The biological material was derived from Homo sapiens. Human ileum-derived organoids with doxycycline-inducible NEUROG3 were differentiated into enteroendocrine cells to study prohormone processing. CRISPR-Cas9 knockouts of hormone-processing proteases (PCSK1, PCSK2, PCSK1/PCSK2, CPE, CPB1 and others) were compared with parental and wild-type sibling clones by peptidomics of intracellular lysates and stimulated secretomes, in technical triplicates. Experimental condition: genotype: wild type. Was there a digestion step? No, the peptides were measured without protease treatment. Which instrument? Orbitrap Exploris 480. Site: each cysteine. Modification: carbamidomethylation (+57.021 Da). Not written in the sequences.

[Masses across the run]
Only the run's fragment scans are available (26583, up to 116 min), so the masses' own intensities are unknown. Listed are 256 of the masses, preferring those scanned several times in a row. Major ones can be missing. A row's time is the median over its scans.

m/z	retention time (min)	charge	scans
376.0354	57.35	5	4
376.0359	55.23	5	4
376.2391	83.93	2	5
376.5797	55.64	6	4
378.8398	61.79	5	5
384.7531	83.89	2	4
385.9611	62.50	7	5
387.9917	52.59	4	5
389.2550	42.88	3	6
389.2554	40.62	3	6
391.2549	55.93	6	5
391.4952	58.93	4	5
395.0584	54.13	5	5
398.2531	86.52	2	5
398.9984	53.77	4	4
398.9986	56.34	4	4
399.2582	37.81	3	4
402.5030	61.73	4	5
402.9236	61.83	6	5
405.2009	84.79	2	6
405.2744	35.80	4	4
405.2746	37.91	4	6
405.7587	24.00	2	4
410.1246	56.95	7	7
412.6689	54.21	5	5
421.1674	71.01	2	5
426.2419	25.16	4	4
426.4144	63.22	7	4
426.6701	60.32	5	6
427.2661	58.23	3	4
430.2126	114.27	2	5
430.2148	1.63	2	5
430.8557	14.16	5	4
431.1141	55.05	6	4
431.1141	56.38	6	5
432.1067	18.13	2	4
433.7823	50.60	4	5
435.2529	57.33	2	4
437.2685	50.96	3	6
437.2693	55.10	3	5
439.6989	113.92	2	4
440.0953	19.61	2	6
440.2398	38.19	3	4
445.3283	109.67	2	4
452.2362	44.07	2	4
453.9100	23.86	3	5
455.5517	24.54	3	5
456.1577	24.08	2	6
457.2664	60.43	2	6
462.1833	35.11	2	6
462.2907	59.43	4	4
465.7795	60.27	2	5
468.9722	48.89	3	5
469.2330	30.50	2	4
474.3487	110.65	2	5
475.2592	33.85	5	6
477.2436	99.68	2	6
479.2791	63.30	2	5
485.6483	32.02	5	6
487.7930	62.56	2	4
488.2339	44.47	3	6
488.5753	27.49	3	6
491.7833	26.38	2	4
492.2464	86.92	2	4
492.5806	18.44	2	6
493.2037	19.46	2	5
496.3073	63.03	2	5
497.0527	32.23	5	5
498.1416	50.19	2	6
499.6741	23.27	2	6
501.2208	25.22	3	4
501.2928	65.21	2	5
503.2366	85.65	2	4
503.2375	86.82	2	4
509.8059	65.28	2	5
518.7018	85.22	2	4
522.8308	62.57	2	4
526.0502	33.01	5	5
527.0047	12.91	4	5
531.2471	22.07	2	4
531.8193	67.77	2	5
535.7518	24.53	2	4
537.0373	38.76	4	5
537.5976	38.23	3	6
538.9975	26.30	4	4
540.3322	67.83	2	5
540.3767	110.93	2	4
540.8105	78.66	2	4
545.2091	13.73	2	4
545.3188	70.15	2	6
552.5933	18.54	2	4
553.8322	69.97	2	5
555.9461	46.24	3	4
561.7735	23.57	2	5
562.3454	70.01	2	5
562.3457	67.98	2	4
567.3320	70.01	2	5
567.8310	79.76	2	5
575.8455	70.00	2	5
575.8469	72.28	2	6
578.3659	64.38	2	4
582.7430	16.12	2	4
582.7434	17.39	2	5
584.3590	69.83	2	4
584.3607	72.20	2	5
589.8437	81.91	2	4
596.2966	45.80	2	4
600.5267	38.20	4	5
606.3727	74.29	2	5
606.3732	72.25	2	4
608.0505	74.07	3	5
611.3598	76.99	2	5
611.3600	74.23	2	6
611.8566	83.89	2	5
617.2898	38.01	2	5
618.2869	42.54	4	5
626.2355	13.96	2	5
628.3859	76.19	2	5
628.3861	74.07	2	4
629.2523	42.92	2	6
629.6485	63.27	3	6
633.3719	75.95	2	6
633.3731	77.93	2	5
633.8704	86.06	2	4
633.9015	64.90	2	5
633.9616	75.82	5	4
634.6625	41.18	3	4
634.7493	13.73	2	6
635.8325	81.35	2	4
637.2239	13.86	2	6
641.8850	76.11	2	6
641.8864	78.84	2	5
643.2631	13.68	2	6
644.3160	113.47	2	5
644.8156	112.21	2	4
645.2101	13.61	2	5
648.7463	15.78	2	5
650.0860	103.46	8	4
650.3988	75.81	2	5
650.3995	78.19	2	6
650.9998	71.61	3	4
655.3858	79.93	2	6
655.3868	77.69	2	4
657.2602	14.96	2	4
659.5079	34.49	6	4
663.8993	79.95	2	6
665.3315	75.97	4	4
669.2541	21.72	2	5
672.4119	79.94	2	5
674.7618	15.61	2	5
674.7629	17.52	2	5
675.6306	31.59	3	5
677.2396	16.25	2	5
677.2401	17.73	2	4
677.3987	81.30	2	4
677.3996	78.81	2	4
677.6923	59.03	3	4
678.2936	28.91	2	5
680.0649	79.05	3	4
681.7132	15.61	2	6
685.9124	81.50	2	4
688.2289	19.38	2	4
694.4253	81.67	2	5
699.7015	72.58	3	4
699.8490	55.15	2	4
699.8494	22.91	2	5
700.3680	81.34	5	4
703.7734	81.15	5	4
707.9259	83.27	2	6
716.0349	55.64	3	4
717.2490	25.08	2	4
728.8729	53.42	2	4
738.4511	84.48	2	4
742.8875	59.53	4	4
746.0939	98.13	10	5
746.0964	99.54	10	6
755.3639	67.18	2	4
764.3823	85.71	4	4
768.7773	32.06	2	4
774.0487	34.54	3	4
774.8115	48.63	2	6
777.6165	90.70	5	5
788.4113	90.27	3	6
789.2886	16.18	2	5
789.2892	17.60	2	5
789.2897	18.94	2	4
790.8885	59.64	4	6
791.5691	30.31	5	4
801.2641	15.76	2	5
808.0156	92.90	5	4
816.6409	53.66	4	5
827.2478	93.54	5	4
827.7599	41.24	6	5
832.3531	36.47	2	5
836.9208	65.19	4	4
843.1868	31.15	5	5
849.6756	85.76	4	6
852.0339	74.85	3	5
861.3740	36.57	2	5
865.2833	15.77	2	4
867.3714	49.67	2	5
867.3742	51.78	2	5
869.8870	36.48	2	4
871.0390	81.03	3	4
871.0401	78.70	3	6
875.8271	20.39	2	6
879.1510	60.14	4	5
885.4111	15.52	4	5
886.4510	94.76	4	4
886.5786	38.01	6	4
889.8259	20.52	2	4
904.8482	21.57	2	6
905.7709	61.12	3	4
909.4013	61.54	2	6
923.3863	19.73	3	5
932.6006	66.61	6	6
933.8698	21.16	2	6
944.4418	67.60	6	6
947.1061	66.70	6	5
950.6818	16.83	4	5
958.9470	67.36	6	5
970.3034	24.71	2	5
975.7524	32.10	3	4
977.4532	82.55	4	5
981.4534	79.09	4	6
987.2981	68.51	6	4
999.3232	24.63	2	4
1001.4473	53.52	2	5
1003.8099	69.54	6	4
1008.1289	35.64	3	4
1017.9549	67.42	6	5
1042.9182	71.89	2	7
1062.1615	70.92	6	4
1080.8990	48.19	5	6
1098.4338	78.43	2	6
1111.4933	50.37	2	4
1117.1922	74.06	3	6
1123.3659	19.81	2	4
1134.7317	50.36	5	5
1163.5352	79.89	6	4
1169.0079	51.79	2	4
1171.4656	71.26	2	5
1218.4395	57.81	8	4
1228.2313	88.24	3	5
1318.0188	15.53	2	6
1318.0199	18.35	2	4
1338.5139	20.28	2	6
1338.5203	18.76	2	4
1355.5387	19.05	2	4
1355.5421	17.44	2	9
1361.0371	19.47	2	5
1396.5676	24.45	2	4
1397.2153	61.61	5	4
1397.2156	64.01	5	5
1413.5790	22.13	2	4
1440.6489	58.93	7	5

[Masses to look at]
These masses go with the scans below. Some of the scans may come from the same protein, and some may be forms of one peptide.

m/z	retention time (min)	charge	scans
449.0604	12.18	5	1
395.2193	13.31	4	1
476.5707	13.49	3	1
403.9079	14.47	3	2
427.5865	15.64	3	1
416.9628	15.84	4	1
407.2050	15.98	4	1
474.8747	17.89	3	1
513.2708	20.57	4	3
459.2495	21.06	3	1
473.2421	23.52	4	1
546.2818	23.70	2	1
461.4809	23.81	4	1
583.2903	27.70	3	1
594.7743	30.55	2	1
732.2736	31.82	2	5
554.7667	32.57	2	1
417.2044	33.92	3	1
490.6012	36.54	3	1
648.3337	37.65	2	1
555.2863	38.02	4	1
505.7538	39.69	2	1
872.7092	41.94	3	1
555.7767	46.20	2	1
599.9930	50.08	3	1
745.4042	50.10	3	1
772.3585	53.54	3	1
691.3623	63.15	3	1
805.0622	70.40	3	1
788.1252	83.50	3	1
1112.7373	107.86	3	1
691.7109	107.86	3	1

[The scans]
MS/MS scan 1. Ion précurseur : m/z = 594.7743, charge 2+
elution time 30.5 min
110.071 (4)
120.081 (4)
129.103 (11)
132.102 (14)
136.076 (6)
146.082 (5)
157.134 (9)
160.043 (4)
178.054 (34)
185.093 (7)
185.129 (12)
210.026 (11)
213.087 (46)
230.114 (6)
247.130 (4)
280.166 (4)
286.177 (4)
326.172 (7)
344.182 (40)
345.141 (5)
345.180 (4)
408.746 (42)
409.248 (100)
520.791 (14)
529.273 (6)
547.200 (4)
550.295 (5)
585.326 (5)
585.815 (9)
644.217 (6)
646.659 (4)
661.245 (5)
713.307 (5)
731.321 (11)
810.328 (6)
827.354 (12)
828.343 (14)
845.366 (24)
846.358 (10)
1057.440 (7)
Peptide candidates:
#1 LATQDSDNPDL	confident
Source protein: AP-1 complex subunit beta-1 (AP1B1, Q10567) (or a close relative)
Interpreted peaks:
- 344.182: y_3
- 845.366: b_8
- 828.343: b_8-NH3
- 132.102: y_1
- 185.129: b_2
- 827.354: b_8-H2O
- 731.321: b_7
- 157.134: a_2
- 1057.440: b_10
- 326.172: y_3-H2O
- 713.307: b_7-H2O
- 345.141: internal-TQD
- 247.130: y_2
- 286.177: b_3

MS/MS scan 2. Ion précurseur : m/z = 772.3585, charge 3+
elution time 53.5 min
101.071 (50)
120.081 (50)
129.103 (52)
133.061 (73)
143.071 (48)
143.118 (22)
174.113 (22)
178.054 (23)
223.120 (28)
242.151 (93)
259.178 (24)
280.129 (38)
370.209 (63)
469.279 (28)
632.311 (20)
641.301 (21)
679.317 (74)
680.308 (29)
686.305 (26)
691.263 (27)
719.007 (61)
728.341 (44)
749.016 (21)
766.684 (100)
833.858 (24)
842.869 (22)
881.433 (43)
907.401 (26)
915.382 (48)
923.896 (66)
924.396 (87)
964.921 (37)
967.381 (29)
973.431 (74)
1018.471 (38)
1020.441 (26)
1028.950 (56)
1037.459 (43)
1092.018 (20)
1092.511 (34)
Peptide candidates:
#1 AGLQVYNKCWKFEHCNFN	fairly confident
Source protein: CD59 glycoprotein (CD59, P13987)
Interpreted peaks:
- 766.684: p-NH3³⁺
- 242.151: b_3
- 924.396: y_13²⁺+i
- 973.431: y_14²⁺
- 133.061: y_1
- 923.896: y_13²⁺
- 370.209: b_4
- 1028.950: y_15-NH3²⁺
- 101.071: a_2
- 120.081: F immonium
- 915.382: y_13-NH3²⁺
- 881.433: b_14²⁺
- 1037.459: y_15²⁺
- 280.129: y_2
- 1018.471: b_16²⁺
- 964.921: y_14-NH3²⁺
- 967.381: y_7
- 469.279: b_5
- 691.263: y_5
- 833.858: y_12-NH3²⁺

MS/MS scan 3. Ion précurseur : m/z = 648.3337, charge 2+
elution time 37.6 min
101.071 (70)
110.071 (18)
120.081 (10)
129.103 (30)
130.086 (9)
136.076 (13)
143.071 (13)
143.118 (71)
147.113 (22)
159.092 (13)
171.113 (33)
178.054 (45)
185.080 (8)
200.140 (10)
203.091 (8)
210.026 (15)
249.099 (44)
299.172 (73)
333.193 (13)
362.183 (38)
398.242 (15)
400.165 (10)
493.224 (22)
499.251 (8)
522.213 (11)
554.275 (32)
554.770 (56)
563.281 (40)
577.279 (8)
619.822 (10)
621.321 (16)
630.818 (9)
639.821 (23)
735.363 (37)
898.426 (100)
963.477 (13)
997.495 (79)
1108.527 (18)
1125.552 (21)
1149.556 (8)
Peptide candidates:
#1 GLQVYNKCWK	confident
Source protein: CD59 glycoprotein (CD59, P13987)
Interpreted peaks:
- 898.426: y_6
- 997.495: y_7
- 299.172: b_3
- 143.118: a_2
- 101.071: Q immonium
- 554.770: y_8-NH3²⁺
- 563.281: y_8²⁺
- 735.363: y_5
- 171.113: b_2
- 129.103: y_1-H2O
- 639.821: p-NH3²⁺
- 493.224: y_3
- 147.113: y_1
- 1125.552: y_8
- 1108.527: y_8-NH3
- 621.321: y_4
- 398.242: b_4
- 963.477: b_8
- 159.092: W immonium
- 136.076: Y immonium
- 333.193: y_2
- 619.822: y_9²⁺
- 130.086: y_1-NH3
- 1149.556: b_9
- 499.251: y_7²⁺

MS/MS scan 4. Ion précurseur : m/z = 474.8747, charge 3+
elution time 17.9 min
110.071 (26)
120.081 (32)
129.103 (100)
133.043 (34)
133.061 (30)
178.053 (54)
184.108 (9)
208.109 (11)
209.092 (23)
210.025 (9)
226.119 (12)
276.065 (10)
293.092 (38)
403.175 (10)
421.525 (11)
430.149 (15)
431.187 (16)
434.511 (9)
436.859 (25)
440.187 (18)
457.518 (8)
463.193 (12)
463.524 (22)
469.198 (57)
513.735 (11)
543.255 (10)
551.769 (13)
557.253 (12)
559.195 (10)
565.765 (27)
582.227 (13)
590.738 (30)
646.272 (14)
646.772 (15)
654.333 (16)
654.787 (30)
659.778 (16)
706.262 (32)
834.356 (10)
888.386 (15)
Peptide candidates:
#1 NKCWKFEHCN	confident
Source protein: CD59 glycoprotein (CD59, P13987)
Interpreted peaks:
- 469.198: p-NH3³⁺
- 293.092: y_2
- 133.043: C(cam) immonium
- 706.262: y_5
- 120.081: F immonium
- 133.061: y_1
- 654.787: y_9²⁺
- 590.738: y_8²⁺
- 565.765: b_8²⁺
- 110.071: H immonium
- 436.859: y_9³⁺
- 430.149: y_3
- 646.772: y_9-NH3²⁺+i
- 646.272: y_9-NH3²⁺
- 582.227: y_8-NH3²⁺
- 557.253: b_8-NH3²⁺
- 226.119: b_2-NH3
- 276.065: y_2-NH3
- 403.175: b_3
- 559.195: y_4
- 834.356: y_6

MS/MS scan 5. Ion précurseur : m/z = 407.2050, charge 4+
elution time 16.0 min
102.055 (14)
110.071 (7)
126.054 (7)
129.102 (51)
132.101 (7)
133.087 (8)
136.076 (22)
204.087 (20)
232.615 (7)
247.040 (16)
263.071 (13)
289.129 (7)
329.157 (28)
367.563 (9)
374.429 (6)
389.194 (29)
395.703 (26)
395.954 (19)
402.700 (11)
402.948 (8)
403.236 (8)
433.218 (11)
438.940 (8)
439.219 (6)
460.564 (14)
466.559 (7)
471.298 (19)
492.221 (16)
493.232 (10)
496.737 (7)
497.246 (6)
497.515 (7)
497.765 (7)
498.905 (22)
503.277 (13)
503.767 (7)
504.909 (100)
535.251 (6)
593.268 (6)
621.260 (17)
Peptide candidates:
#1 GRDYEKDKVCKDL	confident
Source protein: Vitamin D-binding protein (GC, Q3MHN5, Bos taurus), a common contaminant
Interpreted peaks:
- 329.157: b_3
- 136.076: Y immonium
- 498.905: b_12³⁺
- 621.260: b_5
- 492.221: b_4
- 102.055: E immonium
- 460.564: b_11³⁺
- 503.277: y_8²⁺
- 433.218: y_10³⁺
- 402.700: p-H2O⁴⁺
- 402.948: p-NH3⁴⁺
- 496.737: b_8²⁺
- 132.101: y_1
- 593.268: a_5
- 439.219: y_7²⁺
- 535.251: y_4

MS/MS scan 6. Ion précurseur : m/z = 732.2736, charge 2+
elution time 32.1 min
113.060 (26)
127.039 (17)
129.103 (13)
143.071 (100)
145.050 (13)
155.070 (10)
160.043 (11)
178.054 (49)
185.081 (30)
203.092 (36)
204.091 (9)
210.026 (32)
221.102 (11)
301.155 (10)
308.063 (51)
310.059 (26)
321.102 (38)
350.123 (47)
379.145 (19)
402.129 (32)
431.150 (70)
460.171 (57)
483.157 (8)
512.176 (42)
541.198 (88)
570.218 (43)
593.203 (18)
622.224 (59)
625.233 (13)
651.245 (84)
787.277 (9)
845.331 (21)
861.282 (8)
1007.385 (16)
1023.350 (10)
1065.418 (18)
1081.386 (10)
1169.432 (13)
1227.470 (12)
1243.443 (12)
Peptide candidates: unknown

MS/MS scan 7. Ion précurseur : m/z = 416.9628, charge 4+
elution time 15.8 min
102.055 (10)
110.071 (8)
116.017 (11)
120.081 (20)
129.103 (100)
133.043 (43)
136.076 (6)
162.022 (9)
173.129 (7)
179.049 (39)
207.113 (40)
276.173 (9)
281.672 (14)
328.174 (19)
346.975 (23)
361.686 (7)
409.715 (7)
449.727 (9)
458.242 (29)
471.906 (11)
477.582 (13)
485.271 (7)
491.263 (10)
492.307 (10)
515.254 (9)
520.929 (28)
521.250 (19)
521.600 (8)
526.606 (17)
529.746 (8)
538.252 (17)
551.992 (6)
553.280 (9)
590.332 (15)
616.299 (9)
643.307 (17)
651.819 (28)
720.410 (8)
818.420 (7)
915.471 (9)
Peptide candidates:
#1 SFKAGVCPPKKSAQC	confident
Source protein: Antileukoproteinase (SLPI, P03973)
Interpreted peaks:
- 133.043: C(cam) immonium
- 207.113: a_2
- 179.049: y_1
- 458.242: y_8²⁺
- 651.819: y_12²⁺
- 120.081: F immonium
- 538.252: y_9²⁺
- 643.307: y_12-NH3²⁺
- 526.606: y_14³⁺
- 590.332: b_6
- 477.582: y_13³⁺
- 491.263: b_5
- 616.299: y_11²⁺
- 276.173: internal-FK
- 915.471: y_8
- 449.727: y_8-NH3²⁺
- 529.746: y_9-NH3²⁺
- 409.715: y_7²⁺
- 818.420: y_7

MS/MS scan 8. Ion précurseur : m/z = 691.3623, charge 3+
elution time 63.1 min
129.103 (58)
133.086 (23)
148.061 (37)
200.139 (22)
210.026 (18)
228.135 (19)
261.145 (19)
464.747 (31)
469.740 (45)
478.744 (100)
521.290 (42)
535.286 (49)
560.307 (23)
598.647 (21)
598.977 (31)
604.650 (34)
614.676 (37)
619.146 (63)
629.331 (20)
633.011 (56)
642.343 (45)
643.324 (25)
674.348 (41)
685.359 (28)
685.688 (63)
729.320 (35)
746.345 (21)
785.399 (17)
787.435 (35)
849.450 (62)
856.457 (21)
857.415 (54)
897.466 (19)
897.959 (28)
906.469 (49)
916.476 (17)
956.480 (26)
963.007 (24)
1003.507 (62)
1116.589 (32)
Peptide candidates:
#1 DDDRLNKVISELNGKNIE	confident
Source protein: Large ribosomal subunit protein P2 (RPLP2, P05387)
Interpreted peaks:
- 478.744: b_8²⁺
- 685.688: p-NH3³⁺
- 849.450: b_15²⁺
- 1003.507: y_9
- 857.415: b_7
- 906.469: b_16²⁺
- 535.286: b_9²⁺
- 469.740: b_8-H2O²⁺
- 674.348: y_6
- 148.061: y_1
- 614.676: y_16³⁺
- 787.435: y_7
- 729.320: b_6
- 1116.589: y_10
- 685.359: p-H2O³⁺
- 897.959: b_16-NH3²⁺
- 956.480: b_8
- 643.324: b_11²⁺
- 963.007: b_17²⁺
- 560.307: y_5
- 200.139: internal-LN-CO
- 897.466: b_16-H2O²⁺
- 261.145: y_2
- 228.135: internal-LN
- 785.399: b_14²⁺
- 916.476: y_8

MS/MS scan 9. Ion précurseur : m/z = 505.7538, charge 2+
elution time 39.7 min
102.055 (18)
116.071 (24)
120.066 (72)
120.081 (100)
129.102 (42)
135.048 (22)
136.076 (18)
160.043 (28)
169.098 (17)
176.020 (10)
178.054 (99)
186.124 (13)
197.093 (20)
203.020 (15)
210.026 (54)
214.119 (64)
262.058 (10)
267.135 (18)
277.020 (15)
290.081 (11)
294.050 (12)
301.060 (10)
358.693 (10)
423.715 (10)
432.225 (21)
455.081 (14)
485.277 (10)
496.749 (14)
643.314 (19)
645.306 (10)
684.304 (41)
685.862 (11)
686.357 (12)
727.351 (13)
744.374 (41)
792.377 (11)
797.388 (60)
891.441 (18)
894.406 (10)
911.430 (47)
Peptide candidates:
#1 VNLKECFT	confident
Source protein: Desmocollin-2 (DSC2, Q02487)
Interpreted peaks:
- 120.081: F immonium
- 120.066: y_1
- 214.119: b_2
- 797.388: y_6
- 911.430: y_7
- 684.304: y_5
- 744.374: b_6
- 197.093: b_2-NH3
- 102.055: y_1-H2O
- 267.135: y_2
- 891.441: b_7
- 496.749: p-H2O²⁺
- 727.351: b_6-NH3
- 186.124: a_2
- 290.081: internal-EC
- 894.406: y_7-NH3

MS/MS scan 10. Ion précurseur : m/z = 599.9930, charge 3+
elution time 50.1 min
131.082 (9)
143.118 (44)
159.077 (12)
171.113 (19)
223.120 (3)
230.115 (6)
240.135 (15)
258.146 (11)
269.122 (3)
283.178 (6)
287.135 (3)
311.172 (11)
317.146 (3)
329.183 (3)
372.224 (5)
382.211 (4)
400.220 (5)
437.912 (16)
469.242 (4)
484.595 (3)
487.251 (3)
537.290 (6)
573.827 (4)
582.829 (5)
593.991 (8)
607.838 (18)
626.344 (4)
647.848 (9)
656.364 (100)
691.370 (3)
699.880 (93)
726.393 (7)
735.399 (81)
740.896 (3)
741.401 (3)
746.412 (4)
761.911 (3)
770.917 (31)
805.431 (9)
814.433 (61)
Peptide candidates:
#1 GLSAASPPLAETGAPRRF	fairly confident
Source protein: ProSAAS (PCSK1N, Q9UHG2)
Interpreted peaks:
- 656.364: y_12²⁺
- 699.880: y_13²⁺
- 735.399: y_14²⁺
- 814.433: y_16²⁺
- 143.118: a_2
- 770.917: y_15²⁺
- 171.113: b_2
- 607.838: y_11²⁺
- 240.135: b_3-H2O
- 159.077: internal-SA
- 258.146: b_3
- 311.172: b_4-H2O
- 805.431: y_16-H2O²⁺
- 647.848: y_12-NH3²⁺
- 131.082: internal-SA-CO
- 593.991: p-H2O³⁺
- 726.393: y_14-H2O²⁺
- 230.115: internal-SAA
- 372.224: a_5
- 400.220: b_5
- 382.211: b_5-H2O
- 469.242: b_6-H2O
- 329.183: b_4
- 317.146: internal-SAAS
- 487.251: b_6
- 691.370: y_13-NH3²⁺
- 761.911: y_15-H2O²⁺

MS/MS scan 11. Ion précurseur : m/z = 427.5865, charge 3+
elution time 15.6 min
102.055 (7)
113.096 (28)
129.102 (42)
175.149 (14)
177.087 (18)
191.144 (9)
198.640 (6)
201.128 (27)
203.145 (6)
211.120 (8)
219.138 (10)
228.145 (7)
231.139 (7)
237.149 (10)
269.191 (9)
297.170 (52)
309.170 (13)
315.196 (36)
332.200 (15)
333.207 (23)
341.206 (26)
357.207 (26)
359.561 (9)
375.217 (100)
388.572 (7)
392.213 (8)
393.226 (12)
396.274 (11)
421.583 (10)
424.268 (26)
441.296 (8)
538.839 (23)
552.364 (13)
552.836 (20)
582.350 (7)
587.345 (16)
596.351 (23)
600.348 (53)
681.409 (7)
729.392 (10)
Peptide candidates:
#1 ARPVKEPRGLSA	confident
Source protein: ProSAAS (PCSK1N, Q9UHG2)
Interpreted peaks:
- 600.348: y_6
- 341.206: b_6²⁺
- 424.268: b_4
- 596.351: b_11²⁺
- 552.836: b_10²⁺
- 177.087: y_2
- 587.345: b_11-H2O²⁺
- 332.200: b_6-H2O²⁺
- 552.364: b_5
- 396.274: a_4
- 729.392: y_7
- 421.583: p-H2O³⁺
- 211.120: b_2-NH3
- 681.409: b_6
- 228.145: b_2
- 102.055: E immonium

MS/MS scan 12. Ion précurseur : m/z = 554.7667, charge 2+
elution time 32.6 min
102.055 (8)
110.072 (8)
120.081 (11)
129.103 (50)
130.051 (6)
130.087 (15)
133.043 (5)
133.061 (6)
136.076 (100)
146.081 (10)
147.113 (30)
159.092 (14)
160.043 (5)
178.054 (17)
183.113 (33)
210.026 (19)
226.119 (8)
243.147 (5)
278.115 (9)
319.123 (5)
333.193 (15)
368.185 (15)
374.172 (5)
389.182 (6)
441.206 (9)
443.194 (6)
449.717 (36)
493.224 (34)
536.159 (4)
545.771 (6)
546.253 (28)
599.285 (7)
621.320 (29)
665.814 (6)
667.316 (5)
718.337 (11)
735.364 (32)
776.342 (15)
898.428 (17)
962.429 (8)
Against scan 3, this peptide measures about 187.13 Da lighter. Shared peaks include that scan's y_1, y_2, y_3, y_4, y_5 and y_6. Moved by the same mass: scan 3's b_8 to 776.342 (b_6 here), b_9 to 962.429 (b_7 here).
Peptide candidates:
#1 [Gln->pyro-Glu]-QVYNKCWK	confident
Source protein: CD59 glycoprotein (CD59, P13987)
Interpreted peaks:
- 136.076: Y immonium
- 129.103: y_1-H2O
- 449.717: y_6²⁺
- 493.224: y_3
- 183.113: a_2
- 735.364: y_5
- 147.113: y_1
- 621.320: y_4
- 546.253: p-NH3²⁺
- 898.428: y_6
- 130.087: y_1-NH3
- 333.193: y_2
- 776.342: b_6
- 368.185: y_5²⁺
- 159.092: W immonium
- 718.337: y_5-NH3
- 441.206: y_6-NH3²⁺
- 278.115: internal-YN
- 962.429: b_7
- 599.285: b_5-NH3
- 374.172: b_3
- 243.147: internal-NK
- 133.043: C(cam) immonium

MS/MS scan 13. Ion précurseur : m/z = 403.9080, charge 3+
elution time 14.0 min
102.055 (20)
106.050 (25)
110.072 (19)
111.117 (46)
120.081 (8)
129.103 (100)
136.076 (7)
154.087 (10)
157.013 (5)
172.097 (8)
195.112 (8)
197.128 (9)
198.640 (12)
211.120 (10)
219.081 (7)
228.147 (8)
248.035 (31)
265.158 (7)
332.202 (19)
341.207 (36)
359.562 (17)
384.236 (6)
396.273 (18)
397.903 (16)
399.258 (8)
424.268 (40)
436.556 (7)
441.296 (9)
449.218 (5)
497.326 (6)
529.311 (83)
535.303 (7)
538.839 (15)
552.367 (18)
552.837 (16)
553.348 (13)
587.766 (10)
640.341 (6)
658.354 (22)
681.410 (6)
Compared with scan 11, this peptide measures about 71.04 Da lighter. Shared peaks include that scan's b_2, b_4, b_5, b_6, b_6²⁺ and b_10²⁺. Shifted by that mass: that scan's y_2 to 106.050 (y_1 here), y_6 to 529.311 (y_5 here), y_7 to 658.354 (y_6 here).
Peptide candidates:
#1 ARPVKEPRGLS	confident
Source protein: ProSAAS (PCSK1N, Q9UHG2)
Interpreted peaks:
- 529.311: y_5
- 424.268: b_4
- 341.207: b_6²⁺
- 106.050: y_1
- 658.354: y_6
- 102.055: E immonium
- 332.202: b_6-H2O²⁺
- 396.273: a_4
- 552.367: b_5
- 552.837: b_10²⁺
- 397.903: p-H2O³⁺
- 211.120: b_2-NH3
- 197.128: internal-PV
- 228.147: b_2
- 265.158: y_5²⁺
- 640.341: y_6-H2O
- 681.410: b_6

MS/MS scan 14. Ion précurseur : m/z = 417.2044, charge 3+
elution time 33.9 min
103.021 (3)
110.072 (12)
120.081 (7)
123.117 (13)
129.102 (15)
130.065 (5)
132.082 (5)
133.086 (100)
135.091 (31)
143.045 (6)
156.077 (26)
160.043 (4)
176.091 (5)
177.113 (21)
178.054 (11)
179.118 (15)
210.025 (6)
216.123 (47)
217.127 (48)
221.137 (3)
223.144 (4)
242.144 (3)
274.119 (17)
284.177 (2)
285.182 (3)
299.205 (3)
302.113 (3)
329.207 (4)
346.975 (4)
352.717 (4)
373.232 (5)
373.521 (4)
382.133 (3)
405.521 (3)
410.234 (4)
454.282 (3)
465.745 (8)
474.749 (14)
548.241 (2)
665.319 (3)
Peptide candidates:
#1 DWEDHLAVKH	confident
Source protein: Heat shock protein HSP 90-beta (HSP90AB1, P08238) (or a close relative)
Interpreted peaks:
- 156.077: y_1
- 274.119: a_2
- 474.749: y_8²⁺
- 110.072: H immonium
- 465.745: y_8-H2O²⁺
- 352.717: y_6²⁺
- 410.234: y_7²⁺
- 302.113: b_2
- 454.282: y_4
- 284.177: y_2

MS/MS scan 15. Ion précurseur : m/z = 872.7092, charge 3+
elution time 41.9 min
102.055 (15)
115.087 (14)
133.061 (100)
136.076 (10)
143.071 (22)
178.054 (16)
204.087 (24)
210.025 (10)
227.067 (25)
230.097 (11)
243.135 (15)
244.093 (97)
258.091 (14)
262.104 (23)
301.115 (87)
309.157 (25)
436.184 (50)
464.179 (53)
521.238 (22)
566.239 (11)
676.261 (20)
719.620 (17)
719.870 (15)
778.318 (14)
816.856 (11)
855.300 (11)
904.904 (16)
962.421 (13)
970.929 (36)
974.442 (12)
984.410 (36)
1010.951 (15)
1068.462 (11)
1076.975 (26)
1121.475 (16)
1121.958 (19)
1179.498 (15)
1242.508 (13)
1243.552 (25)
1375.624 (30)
Peptide candidates:
#1 DQGYPDPPNPCPVGKTADDGCLEN	fairly confident
Source protein: Neuroendocrine protein 7B2 (SCG5, P05408)
Interpreted peaks:
- 133.061: y_1
- 244.093: b_2
- 301.115: b_3
- 464.179: b_4
- 436.184: a_4
- 970.929: y_18²⁺
- 984.410: b_9
- 1375.624: y_13
- 1076.975: y_20²⁺
- 309.157: internal-PPN
- 227.067: b_2-NH3
- 262.104: y_2
- 521.238: internal-PDPPN
- 676.261: b_6
- 1121.475: b_21²⁺
- 1179.498: y_11
- 243.135: internal-LE
- 102.055: E immonium
- 258.091: internal-PC
- 962.421: y_18-NH3²⁺
- 816.856: y_15²⁺
- 230.097: internal-PC-CO
- 566.239: internal-PPNPC
- 1068.462: y_20-NH3²⁺
- 136.076: Y immonium

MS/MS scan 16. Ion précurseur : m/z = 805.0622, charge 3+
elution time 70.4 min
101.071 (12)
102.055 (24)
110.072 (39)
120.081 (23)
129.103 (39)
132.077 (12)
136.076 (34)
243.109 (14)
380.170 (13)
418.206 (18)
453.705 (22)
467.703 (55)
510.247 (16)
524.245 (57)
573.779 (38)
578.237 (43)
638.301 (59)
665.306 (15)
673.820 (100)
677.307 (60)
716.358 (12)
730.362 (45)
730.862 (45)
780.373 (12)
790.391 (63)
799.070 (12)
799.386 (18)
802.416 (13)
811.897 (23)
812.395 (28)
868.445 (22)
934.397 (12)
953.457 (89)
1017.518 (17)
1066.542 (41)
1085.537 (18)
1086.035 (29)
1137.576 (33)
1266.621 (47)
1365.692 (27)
Peptide candidates: no confident match

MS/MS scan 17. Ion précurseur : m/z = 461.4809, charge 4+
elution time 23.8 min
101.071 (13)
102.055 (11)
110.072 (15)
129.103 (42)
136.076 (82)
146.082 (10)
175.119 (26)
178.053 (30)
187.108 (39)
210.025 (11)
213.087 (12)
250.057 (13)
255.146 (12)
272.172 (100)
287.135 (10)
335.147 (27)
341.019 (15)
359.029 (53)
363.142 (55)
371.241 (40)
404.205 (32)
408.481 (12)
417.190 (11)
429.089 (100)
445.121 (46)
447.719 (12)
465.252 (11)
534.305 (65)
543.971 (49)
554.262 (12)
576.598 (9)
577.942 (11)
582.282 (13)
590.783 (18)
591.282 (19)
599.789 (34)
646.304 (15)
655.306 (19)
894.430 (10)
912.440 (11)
Peptide candidates:
#1 ETTDKHLSPDGQYVPR	fairly confident
Source protein: Anterior gradient protein 2 homolog (AGR2, O95994)
Interpreted peaks:
- 272.172: y_2
- 136.076: Y immonium
- 534.305: y_4
- 371.241: y_3
- 404.205: b_7-H2O²⁺
- 175.119: y_1
- 591.282: b_11²⁺
- 655.306: b_12²⁺
- 110.072: H immonium
- 646.304: b_12-H2O²⁺
- 101.071: Q immonium
- 213.087: b_2-H2O
- 447.719: b_8-H2O²⁺
- 255.146: y_2-NH3
- 912.440: b_8
- 102.055: a_1
- 894.430: b_8-H2O

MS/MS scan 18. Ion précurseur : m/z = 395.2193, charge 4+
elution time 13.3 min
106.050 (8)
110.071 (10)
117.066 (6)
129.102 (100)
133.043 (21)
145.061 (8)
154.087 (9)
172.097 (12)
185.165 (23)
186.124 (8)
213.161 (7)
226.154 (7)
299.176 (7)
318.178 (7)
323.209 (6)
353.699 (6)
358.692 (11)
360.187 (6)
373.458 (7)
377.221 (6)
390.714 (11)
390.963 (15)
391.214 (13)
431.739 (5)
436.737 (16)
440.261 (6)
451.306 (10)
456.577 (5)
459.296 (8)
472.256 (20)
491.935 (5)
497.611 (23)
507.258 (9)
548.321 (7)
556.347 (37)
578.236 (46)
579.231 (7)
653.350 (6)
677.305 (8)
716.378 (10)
Peptide candidates:
#1 SGKSFKAGVCPPKKS	confident
Source protein: Antileukoproteinase (SLPI, P03973)
Interpreted peaks:
- 556.347: y_5
- 497.611: y_14³⁺
- 133.043: C(cam) immonium
- 472.256: y_9²⁺
- 436.737: y_8²⁺
- 390.963: p-NH3⁴⁺
- 391.214: p-NH3⁴⁺+i
- 358.692: y_6²⁺
- 390.714: p-H2O⁴⁺
- 451.306: internal-PPKK
- 716.378: y_6
- 507.258: b_5
- 106.050: y_1
- 459.296: y_4
- 145.061: b_2
- 318.178: b_6²⁺
- 373.458: y_14⁴⁺
- 353.699: b_7²⁺
- 653.350: y_12²⁺
- 323.209: internal-PPK
- 117.066: a_2
- 360.187: b_4
- 431.739: b_9²⁺

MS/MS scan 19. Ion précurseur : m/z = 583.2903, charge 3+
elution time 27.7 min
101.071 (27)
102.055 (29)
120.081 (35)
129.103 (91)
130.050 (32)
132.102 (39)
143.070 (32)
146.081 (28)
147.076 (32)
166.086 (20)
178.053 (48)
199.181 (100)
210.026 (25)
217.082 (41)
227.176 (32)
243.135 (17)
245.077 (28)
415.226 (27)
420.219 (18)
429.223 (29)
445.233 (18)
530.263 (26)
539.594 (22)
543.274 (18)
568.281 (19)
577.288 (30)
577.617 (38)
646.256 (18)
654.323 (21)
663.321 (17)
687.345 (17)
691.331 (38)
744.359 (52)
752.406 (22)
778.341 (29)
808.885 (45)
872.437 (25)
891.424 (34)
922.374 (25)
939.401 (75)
Peptide candidates:
#1 DEDKQKILDKCNEI	confident
Source protein: Heat shock cognate 71 kDa protein (HSPA8, P11142)
Interpreted peaks:
- 744.359: b_6
- 808.885: b_13²⁺
- 217.082: a_2
- 132.102: y_1
- 577.617: p-NH3³⁺
- 891.424: y_7
- 577.288: p-H2O³⁺
- 102.055: E immonium
- 429.223: b_7²⁺
- 778.341: y_6
- 245.077: b_2
- 101.071: Q immonium
- 752.406: y_12²⁺
- 420.219: b_7-H2O²⁺
- 543.274: b_9²⁺
- 687.345: b_11²⁺
- 663.321: y_5
- 243.135: y_2-H2O

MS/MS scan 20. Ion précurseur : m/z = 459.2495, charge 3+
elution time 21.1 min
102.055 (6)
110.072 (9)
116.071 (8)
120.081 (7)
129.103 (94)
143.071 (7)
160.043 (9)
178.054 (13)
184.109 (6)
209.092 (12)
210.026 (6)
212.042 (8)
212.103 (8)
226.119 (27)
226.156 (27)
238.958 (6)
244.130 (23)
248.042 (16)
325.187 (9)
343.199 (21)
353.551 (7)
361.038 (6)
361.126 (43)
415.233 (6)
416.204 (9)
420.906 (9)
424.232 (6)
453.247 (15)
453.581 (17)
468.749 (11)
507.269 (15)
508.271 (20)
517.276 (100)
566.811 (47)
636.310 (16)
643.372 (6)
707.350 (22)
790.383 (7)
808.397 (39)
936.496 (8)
Peptide candidates:
#1 DKVPKTAENFRA	confident
Source protein: Peptidyl-prolyl cis-trans isomerase A (PPIA, P62937)
Interpreted peaks:
- 517.276: y_9²⁺
- 566.811: y_10²⁺
- 808.397: y_7
- 226.156: internal-PK
- 226.119: b_2-H2O
- 244.130: b_2
- 707.350: y_6
- 343.199: b_3
- 508.271: y_9-H2O²⁺
- 453.581: p-H2O³⁺+i
- 636.310: y_5
- 453.247: p-H2O³⁺
- 507.269: y_4
- 468.749: y_8²⁺
- 325.187: b_3-H2O
- 420.906: y_11³⁺
- 936.496: y_8
- 120.081: F immonium
- 790.383: y_7-H2O
- 102.055: E immonium

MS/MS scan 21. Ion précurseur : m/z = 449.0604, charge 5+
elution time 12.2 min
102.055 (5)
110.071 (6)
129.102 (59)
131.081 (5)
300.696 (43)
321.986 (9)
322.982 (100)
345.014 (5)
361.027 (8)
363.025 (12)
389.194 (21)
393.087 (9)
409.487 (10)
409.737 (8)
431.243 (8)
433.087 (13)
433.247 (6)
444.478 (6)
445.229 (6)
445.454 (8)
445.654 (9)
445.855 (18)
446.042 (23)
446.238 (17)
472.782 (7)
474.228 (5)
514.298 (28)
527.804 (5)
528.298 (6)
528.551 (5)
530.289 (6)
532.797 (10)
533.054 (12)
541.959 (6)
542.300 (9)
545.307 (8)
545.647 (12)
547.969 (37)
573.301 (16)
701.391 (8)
Peptide candidates:
#1 RDTTVKPGAKKDTKDSRPKL	fairly confident
Source protein: Anterior gradient protein 2 homolog (AGR2, O95994)
Interpreted peaks:
- 300.696: y_5²⁺
- 547.969: b_15³⁺
- 514.298: y_14³⁺
- 445.855: p-NH3⁵⁺+i
- 446.238: a_4
- 573.301: b_5
- 445.654: p-NH3⁵⁺
- 445.454: p-H2O⁵⁺
- 545.307: a_5
- 701.391: b_6
- 472.782: y_8²⁺
- 530.289: y_9²⁺
- 433.247: b_12³⁺
- 527.804: b_10²⁺
- 474.228: b_4

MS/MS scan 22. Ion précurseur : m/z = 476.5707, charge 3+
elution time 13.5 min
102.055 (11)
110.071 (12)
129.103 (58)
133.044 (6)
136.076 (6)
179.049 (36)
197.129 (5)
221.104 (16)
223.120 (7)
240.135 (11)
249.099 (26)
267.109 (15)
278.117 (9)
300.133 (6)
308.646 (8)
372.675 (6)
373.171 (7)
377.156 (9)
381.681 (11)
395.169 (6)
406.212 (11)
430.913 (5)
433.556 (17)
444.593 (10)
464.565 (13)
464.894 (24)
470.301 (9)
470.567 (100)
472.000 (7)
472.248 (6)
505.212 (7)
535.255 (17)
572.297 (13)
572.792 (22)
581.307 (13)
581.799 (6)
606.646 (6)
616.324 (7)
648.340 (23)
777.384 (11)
Peptide candidates:
#1 EHQQKELEKVC	confident
Source protein: Heat shock cognate 71 kDa protein (HSPA8, P11142)
Interpreted peaks:
- 470.567: p-H2O³⁺
- 179.049: y_1
- 249.099: b_2-H2O
- 648.340: y_5
- 572.792: y_9-NH3²⁺
- 433.556: y_10³⁺
- 535.255: y_4
- 267.109: b_2
- 581.307: y_9²⁺
- 572.297: y_9-H2O²⁺
- 110.071: H immonium
- 102.055: a_1
- 381.681: b_6-H2O²⁺
- 406.212: y_3
- 777.384: y_6
- 278.117: y_2
- 377.156: b_3-H2O
- 470.301: internal-LEKV
- 505.212: b_4-H2O
- 616.324: b_10-H2O²⁺
- 133.044: C(cam) immonium
- 395.169: b_3

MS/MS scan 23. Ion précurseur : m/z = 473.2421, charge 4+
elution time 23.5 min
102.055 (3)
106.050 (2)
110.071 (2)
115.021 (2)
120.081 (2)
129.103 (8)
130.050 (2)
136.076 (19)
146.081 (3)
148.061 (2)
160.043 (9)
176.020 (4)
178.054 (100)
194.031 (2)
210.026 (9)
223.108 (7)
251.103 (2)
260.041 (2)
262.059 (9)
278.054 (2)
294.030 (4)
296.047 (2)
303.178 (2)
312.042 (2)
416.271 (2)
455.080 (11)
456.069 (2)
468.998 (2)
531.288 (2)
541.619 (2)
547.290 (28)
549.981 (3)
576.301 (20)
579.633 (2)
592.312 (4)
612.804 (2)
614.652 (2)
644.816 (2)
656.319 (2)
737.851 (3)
Peptide candidates:
#1 YSPRTPDRVSEADIQR	fairly confident
Source protein: Neuroendocrine protein 7B2 (SCG5, P05408)
Interpreted peaks:
- 547.290: y_14³⁺
- 576.301: y_15³⁺
- 136.076: Y immonium
- 223.108: a_2
- 102.055: E immonium
- 737.851: b_13²⁺
- 303.178: y_2
- 251.103: b_2
- 531.288: y_4
- 644.816: b_11²⁺

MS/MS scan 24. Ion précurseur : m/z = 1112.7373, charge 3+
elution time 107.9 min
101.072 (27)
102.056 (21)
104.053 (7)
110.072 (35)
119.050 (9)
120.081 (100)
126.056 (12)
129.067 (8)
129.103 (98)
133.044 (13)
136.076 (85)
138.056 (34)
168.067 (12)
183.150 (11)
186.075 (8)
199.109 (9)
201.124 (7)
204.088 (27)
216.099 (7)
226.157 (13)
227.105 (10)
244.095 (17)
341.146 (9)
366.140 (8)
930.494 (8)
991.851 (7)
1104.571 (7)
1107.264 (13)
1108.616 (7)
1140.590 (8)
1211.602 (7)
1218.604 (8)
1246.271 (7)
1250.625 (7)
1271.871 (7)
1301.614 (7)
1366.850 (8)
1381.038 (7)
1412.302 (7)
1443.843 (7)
Peptide candidates: not identified

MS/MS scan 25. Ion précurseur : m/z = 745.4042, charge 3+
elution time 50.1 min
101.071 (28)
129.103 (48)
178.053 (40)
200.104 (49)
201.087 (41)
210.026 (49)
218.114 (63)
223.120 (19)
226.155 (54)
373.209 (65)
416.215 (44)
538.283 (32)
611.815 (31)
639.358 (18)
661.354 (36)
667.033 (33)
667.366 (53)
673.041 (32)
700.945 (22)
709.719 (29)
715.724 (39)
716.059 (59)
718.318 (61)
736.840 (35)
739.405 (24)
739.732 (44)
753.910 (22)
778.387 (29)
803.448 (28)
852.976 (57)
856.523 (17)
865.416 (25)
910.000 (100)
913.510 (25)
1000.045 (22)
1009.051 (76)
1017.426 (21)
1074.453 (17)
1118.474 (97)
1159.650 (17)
Peptide candidates:
#1 YDRNTKSPLFVGKVVNPTQA	confident
Source protein: Alpha-1-antiproteinase (SERPINA1, P34955, Bos taurus), a common contaminant
Interpreted peaks:
- 910.000: b_16²⁺
- 1009.051: b_18²⁺
- 218.114: y_2
- 852.976: b_15²⁺
- 200.104: y_2-H2O
- 739.732: p-NH3³⁺
- 416.215: y_4
- 201.087: y_2-NH3
- 661.354: b_11²⁺
- 538.283: b_9²⁺
- 611.815: b_10²⁺
- 778.387: b_6
- 803.448: b_14²⁺
- 101.071: Q immonium
- 913.510: y_9
- 865.416: b_7
- 739.405: p-H2O³⁺
- 1000.045: b_18-H2O²⁺
- 753.910: b_13²⁺
- 1159.650: y_11

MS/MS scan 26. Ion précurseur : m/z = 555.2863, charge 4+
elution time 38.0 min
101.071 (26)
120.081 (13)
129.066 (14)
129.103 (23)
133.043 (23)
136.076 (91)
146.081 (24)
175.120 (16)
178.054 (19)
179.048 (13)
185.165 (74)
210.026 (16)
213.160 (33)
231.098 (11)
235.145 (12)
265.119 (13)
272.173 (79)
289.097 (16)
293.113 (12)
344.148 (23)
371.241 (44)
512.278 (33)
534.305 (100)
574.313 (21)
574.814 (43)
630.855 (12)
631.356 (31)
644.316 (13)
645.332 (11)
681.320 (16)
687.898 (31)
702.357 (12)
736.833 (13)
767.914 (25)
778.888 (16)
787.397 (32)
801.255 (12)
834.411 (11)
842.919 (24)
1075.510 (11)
Against scan 17, this peptide measures about 375.22 Da heavier. Recurring here: scan 17's y_1, y_2, y_3 and y_4. Moved by the same mass, divided by the ion's charge: that scan's b_11²⁺ to 778.888 (b_14²⁺ here), b_12²⁺ to 842.919 (b_15²⁺ here).
Peptide candidates:
#1 LVYETTDKHLSPDGQYVPR	fairly confident
Source protein: Anterior gradient protein 2 homolog (AGR2, O95994)
Interpreted peaks:
- 534.305: y_4
- 136.076: Y immonium
- 272.173: y_2
- 185.165: a_2
- 371.241: y_3
- 213.160: b_2
- 101.071: Q immonium
- 842.919: b_15²⁺
- 175.120: y_1
- 778.888: b_14²⁺
- 265.119: internal-YE-CO
- 702.357: y_18³⁺
- 293.113: internal-YE
- 834.411: y_7
- 645.332: y_5-NH3
- 231.098: internal-ET

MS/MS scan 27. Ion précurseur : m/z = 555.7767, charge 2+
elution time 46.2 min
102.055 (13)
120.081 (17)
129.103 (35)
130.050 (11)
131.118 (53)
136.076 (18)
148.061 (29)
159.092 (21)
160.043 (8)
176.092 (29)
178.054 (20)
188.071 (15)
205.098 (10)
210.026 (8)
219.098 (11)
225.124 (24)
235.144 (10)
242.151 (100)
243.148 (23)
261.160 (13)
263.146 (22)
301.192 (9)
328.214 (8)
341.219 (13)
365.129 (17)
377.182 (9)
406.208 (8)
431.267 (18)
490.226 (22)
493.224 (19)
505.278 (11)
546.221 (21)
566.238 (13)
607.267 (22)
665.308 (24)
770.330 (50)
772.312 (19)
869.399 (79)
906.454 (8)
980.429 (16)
Peptide candidates:
#1 LQVYNKCW	confident
Source protein: CD59 glycoprotein (CD59, P13987)
Interpreted peaks:
- 242.151: b_2
- 869.399: y_6
- 770.330: y_5
- 225.124: b_2-NH3
- 243.148: internal-NK
- 607.267: y_4
- 159.092: W immonium
- 493.224: y_3
- 136.076: Y immonium
- 365.129: y_2
- 980.429: y_7-NH3
- 566.238: internal-YNKC
- 341.219: b_3
- 505.278: internal-VYNK
- 205.098: y_1
- 377.182: internal-VYN
- 406.208: internal-YNK
- 906.454: b_7

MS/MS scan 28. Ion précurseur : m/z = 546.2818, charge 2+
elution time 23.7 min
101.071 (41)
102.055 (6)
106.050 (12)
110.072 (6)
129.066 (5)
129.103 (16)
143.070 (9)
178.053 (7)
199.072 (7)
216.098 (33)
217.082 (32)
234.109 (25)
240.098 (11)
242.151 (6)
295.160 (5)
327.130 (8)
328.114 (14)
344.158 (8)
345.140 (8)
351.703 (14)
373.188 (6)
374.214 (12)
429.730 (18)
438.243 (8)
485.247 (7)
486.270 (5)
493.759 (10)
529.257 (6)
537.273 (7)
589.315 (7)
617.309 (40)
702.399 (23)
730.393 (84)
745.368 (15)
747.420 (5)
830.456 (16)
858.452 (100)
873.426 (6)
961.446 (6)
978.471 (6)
Peptide candidates:
#1 ISREMLQQS	confident
Source protein: Heat shock protein HSP 90-beta (HSP90AB1, P08238) (or a close relative)
Interpreted peaks:
- 858.452: b_7
- 730.393: b_6
- 101.071: Q immonium
- 617.309: b_5
- 216.098: y_2-H2O
- 217.082: y_2-NH3
- 234.109: y_2
- 702.399: a_6
- 429.730: b_7²⁺
- 830.456: a_7
- 106.050: y_1
- 493.759: b_8²⁺
- 345.140: y_3-NH3
- 344.158: y_3-H2O
- 589.315: a_5
- 485.247: b_8-NH3²⁺
- 537.273: p-H2O²⁺
- 978.471: y_8
- 242.151: internal-LQ
- 102.055: E immonium
- 873.426: y_7-H2O
- 961.446: y_8-NH3
- 486.270: b_4

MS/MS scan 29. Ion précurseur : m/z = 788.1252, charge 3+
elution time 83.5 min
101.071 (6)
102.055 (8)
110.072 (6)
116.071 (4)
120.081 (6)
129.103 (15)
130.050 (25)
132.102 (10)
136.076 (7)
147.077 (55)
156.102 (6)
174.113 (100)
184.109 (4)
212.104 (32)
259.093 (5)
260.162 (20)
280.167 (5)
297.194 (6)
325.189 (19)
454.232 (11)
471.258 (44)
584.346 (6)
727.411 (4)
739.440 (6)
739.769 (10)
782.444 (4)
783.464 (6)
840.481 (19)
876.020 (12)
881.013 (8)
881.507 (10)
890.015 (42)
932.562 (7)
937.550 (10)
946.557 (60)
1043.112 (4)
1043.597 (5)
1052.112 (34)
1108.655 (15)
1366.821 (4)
Peptide candidates:
#1 EELNKLLGRVTIAQGGVLPNIQ	fairly confident
Source protein: Histone H2A type 1-B/E (H2AC4, P04908) (or a close relative)
Interpreted peaks:
- 946.557: b_18²⁺
- 147.077: y_1
- 471.258: y_4
- 890.015: b_17²⁺
- 1052.112: b_20²⁺
- 212.104: internal-PN
- 130.050: y_1-NH3
- 260.162: y_2
- 840.481: b_7
- 325.189: internal-LPN
- 1108.655: b_21²⁺
- 454.232: y_4-NH3
- 881.507: b_17-NH3²⁺
- 937.550: b_18-H2O²⁺
- 102.055: a_1
- 881.013: b_17-H2O²⁺
- 101.071: Q immonium
- 584.346: y_5
- 783.464: b_14²⁺
- 259.093: b_2
- 1043.597: b_20-NH3²⁺
- 184.109: internal-PN-CO
- 1366.821: b_12
- 782.444: p-NH3³⁺
- 727.411: b_6
- 1043.112: b_20-H2O²⁺

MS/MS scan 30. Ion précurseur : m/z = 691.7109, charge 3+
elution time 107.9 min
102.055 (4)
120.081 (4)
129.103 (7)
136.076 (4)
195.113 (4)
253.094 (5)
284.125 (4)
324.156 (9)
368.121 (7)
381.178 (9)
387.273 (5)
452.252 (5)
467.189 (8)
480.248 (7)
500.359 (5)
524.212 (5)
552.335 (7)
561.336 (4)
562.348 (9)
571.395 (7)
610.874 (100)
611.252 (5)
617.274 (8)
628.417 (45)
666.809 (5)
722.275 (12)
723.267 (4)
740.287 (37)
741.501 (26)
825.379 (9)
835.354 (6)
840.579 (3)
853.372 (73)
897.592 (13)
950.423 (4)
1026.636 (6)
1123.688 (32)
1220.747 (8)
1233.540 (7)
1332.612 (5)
Peptide candidates:
#1 DHDVGSELPPEGVLGALLRV	fairly confident
Source protein: ProSAAS (PCSK1N, Q9UHG2)
Interpreted peaks:
- 610.874: y_12²⁺
- 853.372: b_8
- 628.417: y_6
- 740.287: b_7
- 1123.688: y_11
- 741.501: y_7
- 897.592: y_9
- 722.275: b_7-H2O
- 324.156: internal-PPE
- 381.178: internal-PPEG
- 562.348: y_11²⁺
- 825.379: a_8
- 617.274: b_12²⁺
- 467.189: b_4
- 1220.747: y_12
- 571.395: y_5
- 1233.540: b_12
- 480.248: internal-PPEGV
- 368.121: b_3
- 1026.636: y_10
- 835.354: b_8-H2O
- 253.094: b_2
- 500.359: y_4
- 524.212: b_5
- 1332.612: b_13
- 666.809: b_13²⁺
- 387.273: y_3
- 102.055: E immonium
- 195.113: internal-PP
- 950.423: b_9
- 284.125: internal-PEG

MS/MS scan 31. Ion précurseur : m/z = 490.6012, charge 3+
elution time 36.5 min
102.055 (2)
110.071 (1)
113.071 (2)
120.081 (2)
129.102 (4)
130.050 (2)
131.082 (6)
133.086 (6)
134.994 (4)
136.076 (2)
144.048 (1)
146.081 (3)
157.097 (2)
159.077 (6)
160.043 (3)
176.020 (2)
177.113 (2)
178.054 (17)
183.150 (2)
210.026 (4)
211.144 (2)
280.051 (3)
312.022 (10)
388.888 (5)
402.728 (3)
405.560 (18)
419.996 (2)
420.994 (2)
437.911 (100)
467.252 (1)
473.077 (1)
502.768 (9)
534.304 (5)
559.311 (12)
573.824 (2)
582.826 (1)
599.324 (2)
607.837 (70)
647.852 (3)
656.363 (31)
Against scan 10, this peptide measures about 328.18 Da lighter. Shared peaks include scan 10's y_11²⁺ and y_12²⁺. Shifted by that mass: that scan's b_6 to 159.077 (b_2 here).
Peptide candidates:
#1 ASPPLAETGAPRRF	fairly confident
Source protein: ProSAAS (PCSK1N, Q9UHG2)
Interpreted peaks:
- 437.911: y_12³⁺
- 607.837: y_11²⁺
- 656.363: y_12²⁺
- 405.560: y_11³⁺
- 559.311: y_10²⁺
- 502.768: y_9²⁺
- 131.082: a_2
- 159.077: b_2
- 402.728: y_7²⁺
- 647.852: y_12-NH3²⁺
- 183.150: internal-PL-CO
- 120.081: F immonium
- 599.324: y_11-NH3²⁺
- 102.055: E immonium
- 211.144: internal-PL
- 467.252: y_8²⁺

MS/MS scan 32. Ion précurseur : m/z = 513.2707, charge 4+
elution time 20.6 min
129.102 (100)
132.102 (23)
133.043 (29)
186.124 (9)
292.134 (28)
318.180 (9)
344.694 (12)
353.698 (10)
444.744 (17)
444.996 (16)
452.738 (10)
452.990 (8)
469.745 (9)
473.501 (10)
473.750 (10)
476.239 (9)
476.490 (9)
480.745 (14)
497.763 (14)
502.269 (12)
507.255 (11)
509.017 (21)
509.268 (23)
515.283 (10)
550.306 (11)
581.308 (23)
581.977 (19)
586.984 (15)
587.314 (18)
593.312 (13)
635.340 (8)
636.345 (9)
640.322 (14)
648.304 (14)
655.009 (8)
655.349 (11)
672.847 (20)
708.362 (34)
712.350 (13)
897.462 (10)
Against scan 18, the neutral mass is about 472.21 Da heavier. Shared peaks include that scan's b_5, b_6²⁺ and b_7²⁺. Moved by the same mass, divided by the ion's charge: scan 18's y_9²⁺ to 708.362 (y_13²⁺ here), y_14³⁺ to 655.009 (y_18³⁺ here).
Peptide candidates:
#1 SGKSFKAGVCPPKKSAQCL	fairly confident
Source protein: Antileukoproteinase (SLPI, P03973)
Interpreted peaks:
- 708.362: y_13²⁺
- 133.043: C(cam) immonium
- 292.134: y_2
- 132.102: y_1
- 509.268: p-NH3⁴⁺+i
- 509.017: p-NH3⁴⁺
- 672.847: b_13²⁺
- 587.314: b_17³⁺+i
- 586.984: b_17³⁺
- 640.322: b_18³⁺
- 593.312: y_16³⁺
- 344.694: b_7-H2O²⁺
- 655.349: y_18³⁺+i
- 507.255: b_5
- 353.698: b_7²⁺
- 515.283: y_14³⁺
- 318.180: b_6²⁺
- 635.340: b_6
- 655.009: y_18³⁺

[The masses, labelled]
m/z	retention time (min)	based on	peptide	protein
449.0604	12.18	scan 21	RDTTVKPGAKKDTKDSRPKL	AGR2
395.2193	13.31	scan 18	SGKSFKAGVCPPKKS	SLPI
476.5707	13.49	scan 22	EHQQKELEKVC	HSPA8
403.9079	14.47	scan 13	ARPVKEPRGLS	PCSK1N
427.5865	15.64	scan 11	ARPVKEPRGLSA	PCSK1N
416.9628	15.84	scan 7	SFKAGVCPPKKSAQC	SLPI
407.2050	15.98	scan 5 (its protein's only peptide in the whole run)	GRDYEKDKVCKDL	GC of Bos taurus, a contaminant (rests on one peptide)
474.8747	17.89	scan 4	NKCWKFEHCN	CD59
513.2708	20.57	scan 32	SGKSFKAGVCPPKKSAQCL	SLPI
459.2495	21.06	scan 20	DKVPKTAENFRA	PPIA
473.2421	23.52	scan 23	YSPRTPDRVSEADIQR	SCG5
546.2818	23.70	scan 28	ISREMLQQS	HSP90AB1 (or a close relative)
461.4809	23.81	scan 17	ETTDKHLSPDGQYVPR	AGR2
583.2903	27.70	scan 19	DEDKQKILDKCNEI	HSPA8
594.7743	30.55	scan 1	LATQDSDNPDL	AP1B1 (or a close relative)
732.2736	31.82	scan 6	unknown	-
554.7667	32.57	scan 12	[Gln->pyro-Glu]-QVYNKCWK	CD59
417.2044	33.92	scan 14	DWEDHLAVKH	HSP90AB1 (or a close relative)
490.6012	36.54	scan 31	ASPPLAETGAPRRF	PCSK1N
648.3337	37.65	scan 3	GLQVYNKCWK	CD59
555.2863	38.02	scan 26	LVYETTDKHLSPDGQYVPR	AGR2
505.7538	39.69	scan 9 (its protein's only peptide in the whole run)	VNLKECFT	DSC2 (rests on one peptide)
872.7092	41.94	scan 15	DQGYPDPPNPCPVGKTADDGCLEN	SCG5
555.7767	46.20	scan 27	LQVYNKCW	CD59
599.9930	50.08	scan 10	GLSAASPPLAETGAPRRF	PCSK1N
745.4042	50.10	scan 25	YDRNTKSPLFVGKVVNPTQA	SERPINA1 of Bos taurus, a contaminant
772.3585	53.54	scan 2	AGLQVYNKCWKFEHCNFN	CD59
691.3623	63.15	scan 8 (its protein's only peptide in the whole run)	DDDRLNKVISELNGKNIE	RPLP2 (rests on one peptide)
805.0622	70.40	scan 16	unknown	-
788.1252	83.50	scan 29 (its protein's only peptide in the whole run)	EELNKLLGRVTIAQGGVLPNIQ	H2AC4 (or a close relative) (rests on one peptide)
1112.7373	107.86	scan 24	unknown	-
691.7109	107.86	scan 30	DHDVGSELPPEGVLGALLRV	PCSK1N

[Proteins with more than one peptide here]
- Scans 2, 3, 4, 12 and 27: 5 peptides of CD59 glycoprotein (CD59, P13987). These scans cover residues 56-73 of its 128 residues.
- Scans 7, 18 and 32: 3 peptides of Antileukoproteinase (SLPI, P03973). These scans cover residues 26-44 of its 132 residues.
- Scans 10, 11, 13, 30 and 31: 5 peptides of ProSAAS (PCSK1N, Q9UHG2). These scans cover residues 34-59 and 223-242 of its 260 residues.
- Scans 14 and 28: 2 peptides of Heat shock protein HSP 90-beta (HSP90AB1, P08238). These scans cover residues 311-320 and 390-398 of its 724 residues. Each could also come from a close relative.
- Scans 15 and 23: 2 peptides of Neuroendocrine protein 7B2 (SCG5, P05408). These scans cover residues 27-42 and 110-133 of its 212 residues.
- Scans 17, 21 and 26: 3 peptides of Anterior gradient protein 2 homolog (AGR2, O95994). These scans cover residues 21-40 and 109-127 of its 175 residues.
- Scans 19 and 22: 2 peptides of Heat shock cognate 71 kDa protein (HSPA8, P11142). These scans cover residues 564-577 and 593-603 of its 646 residues.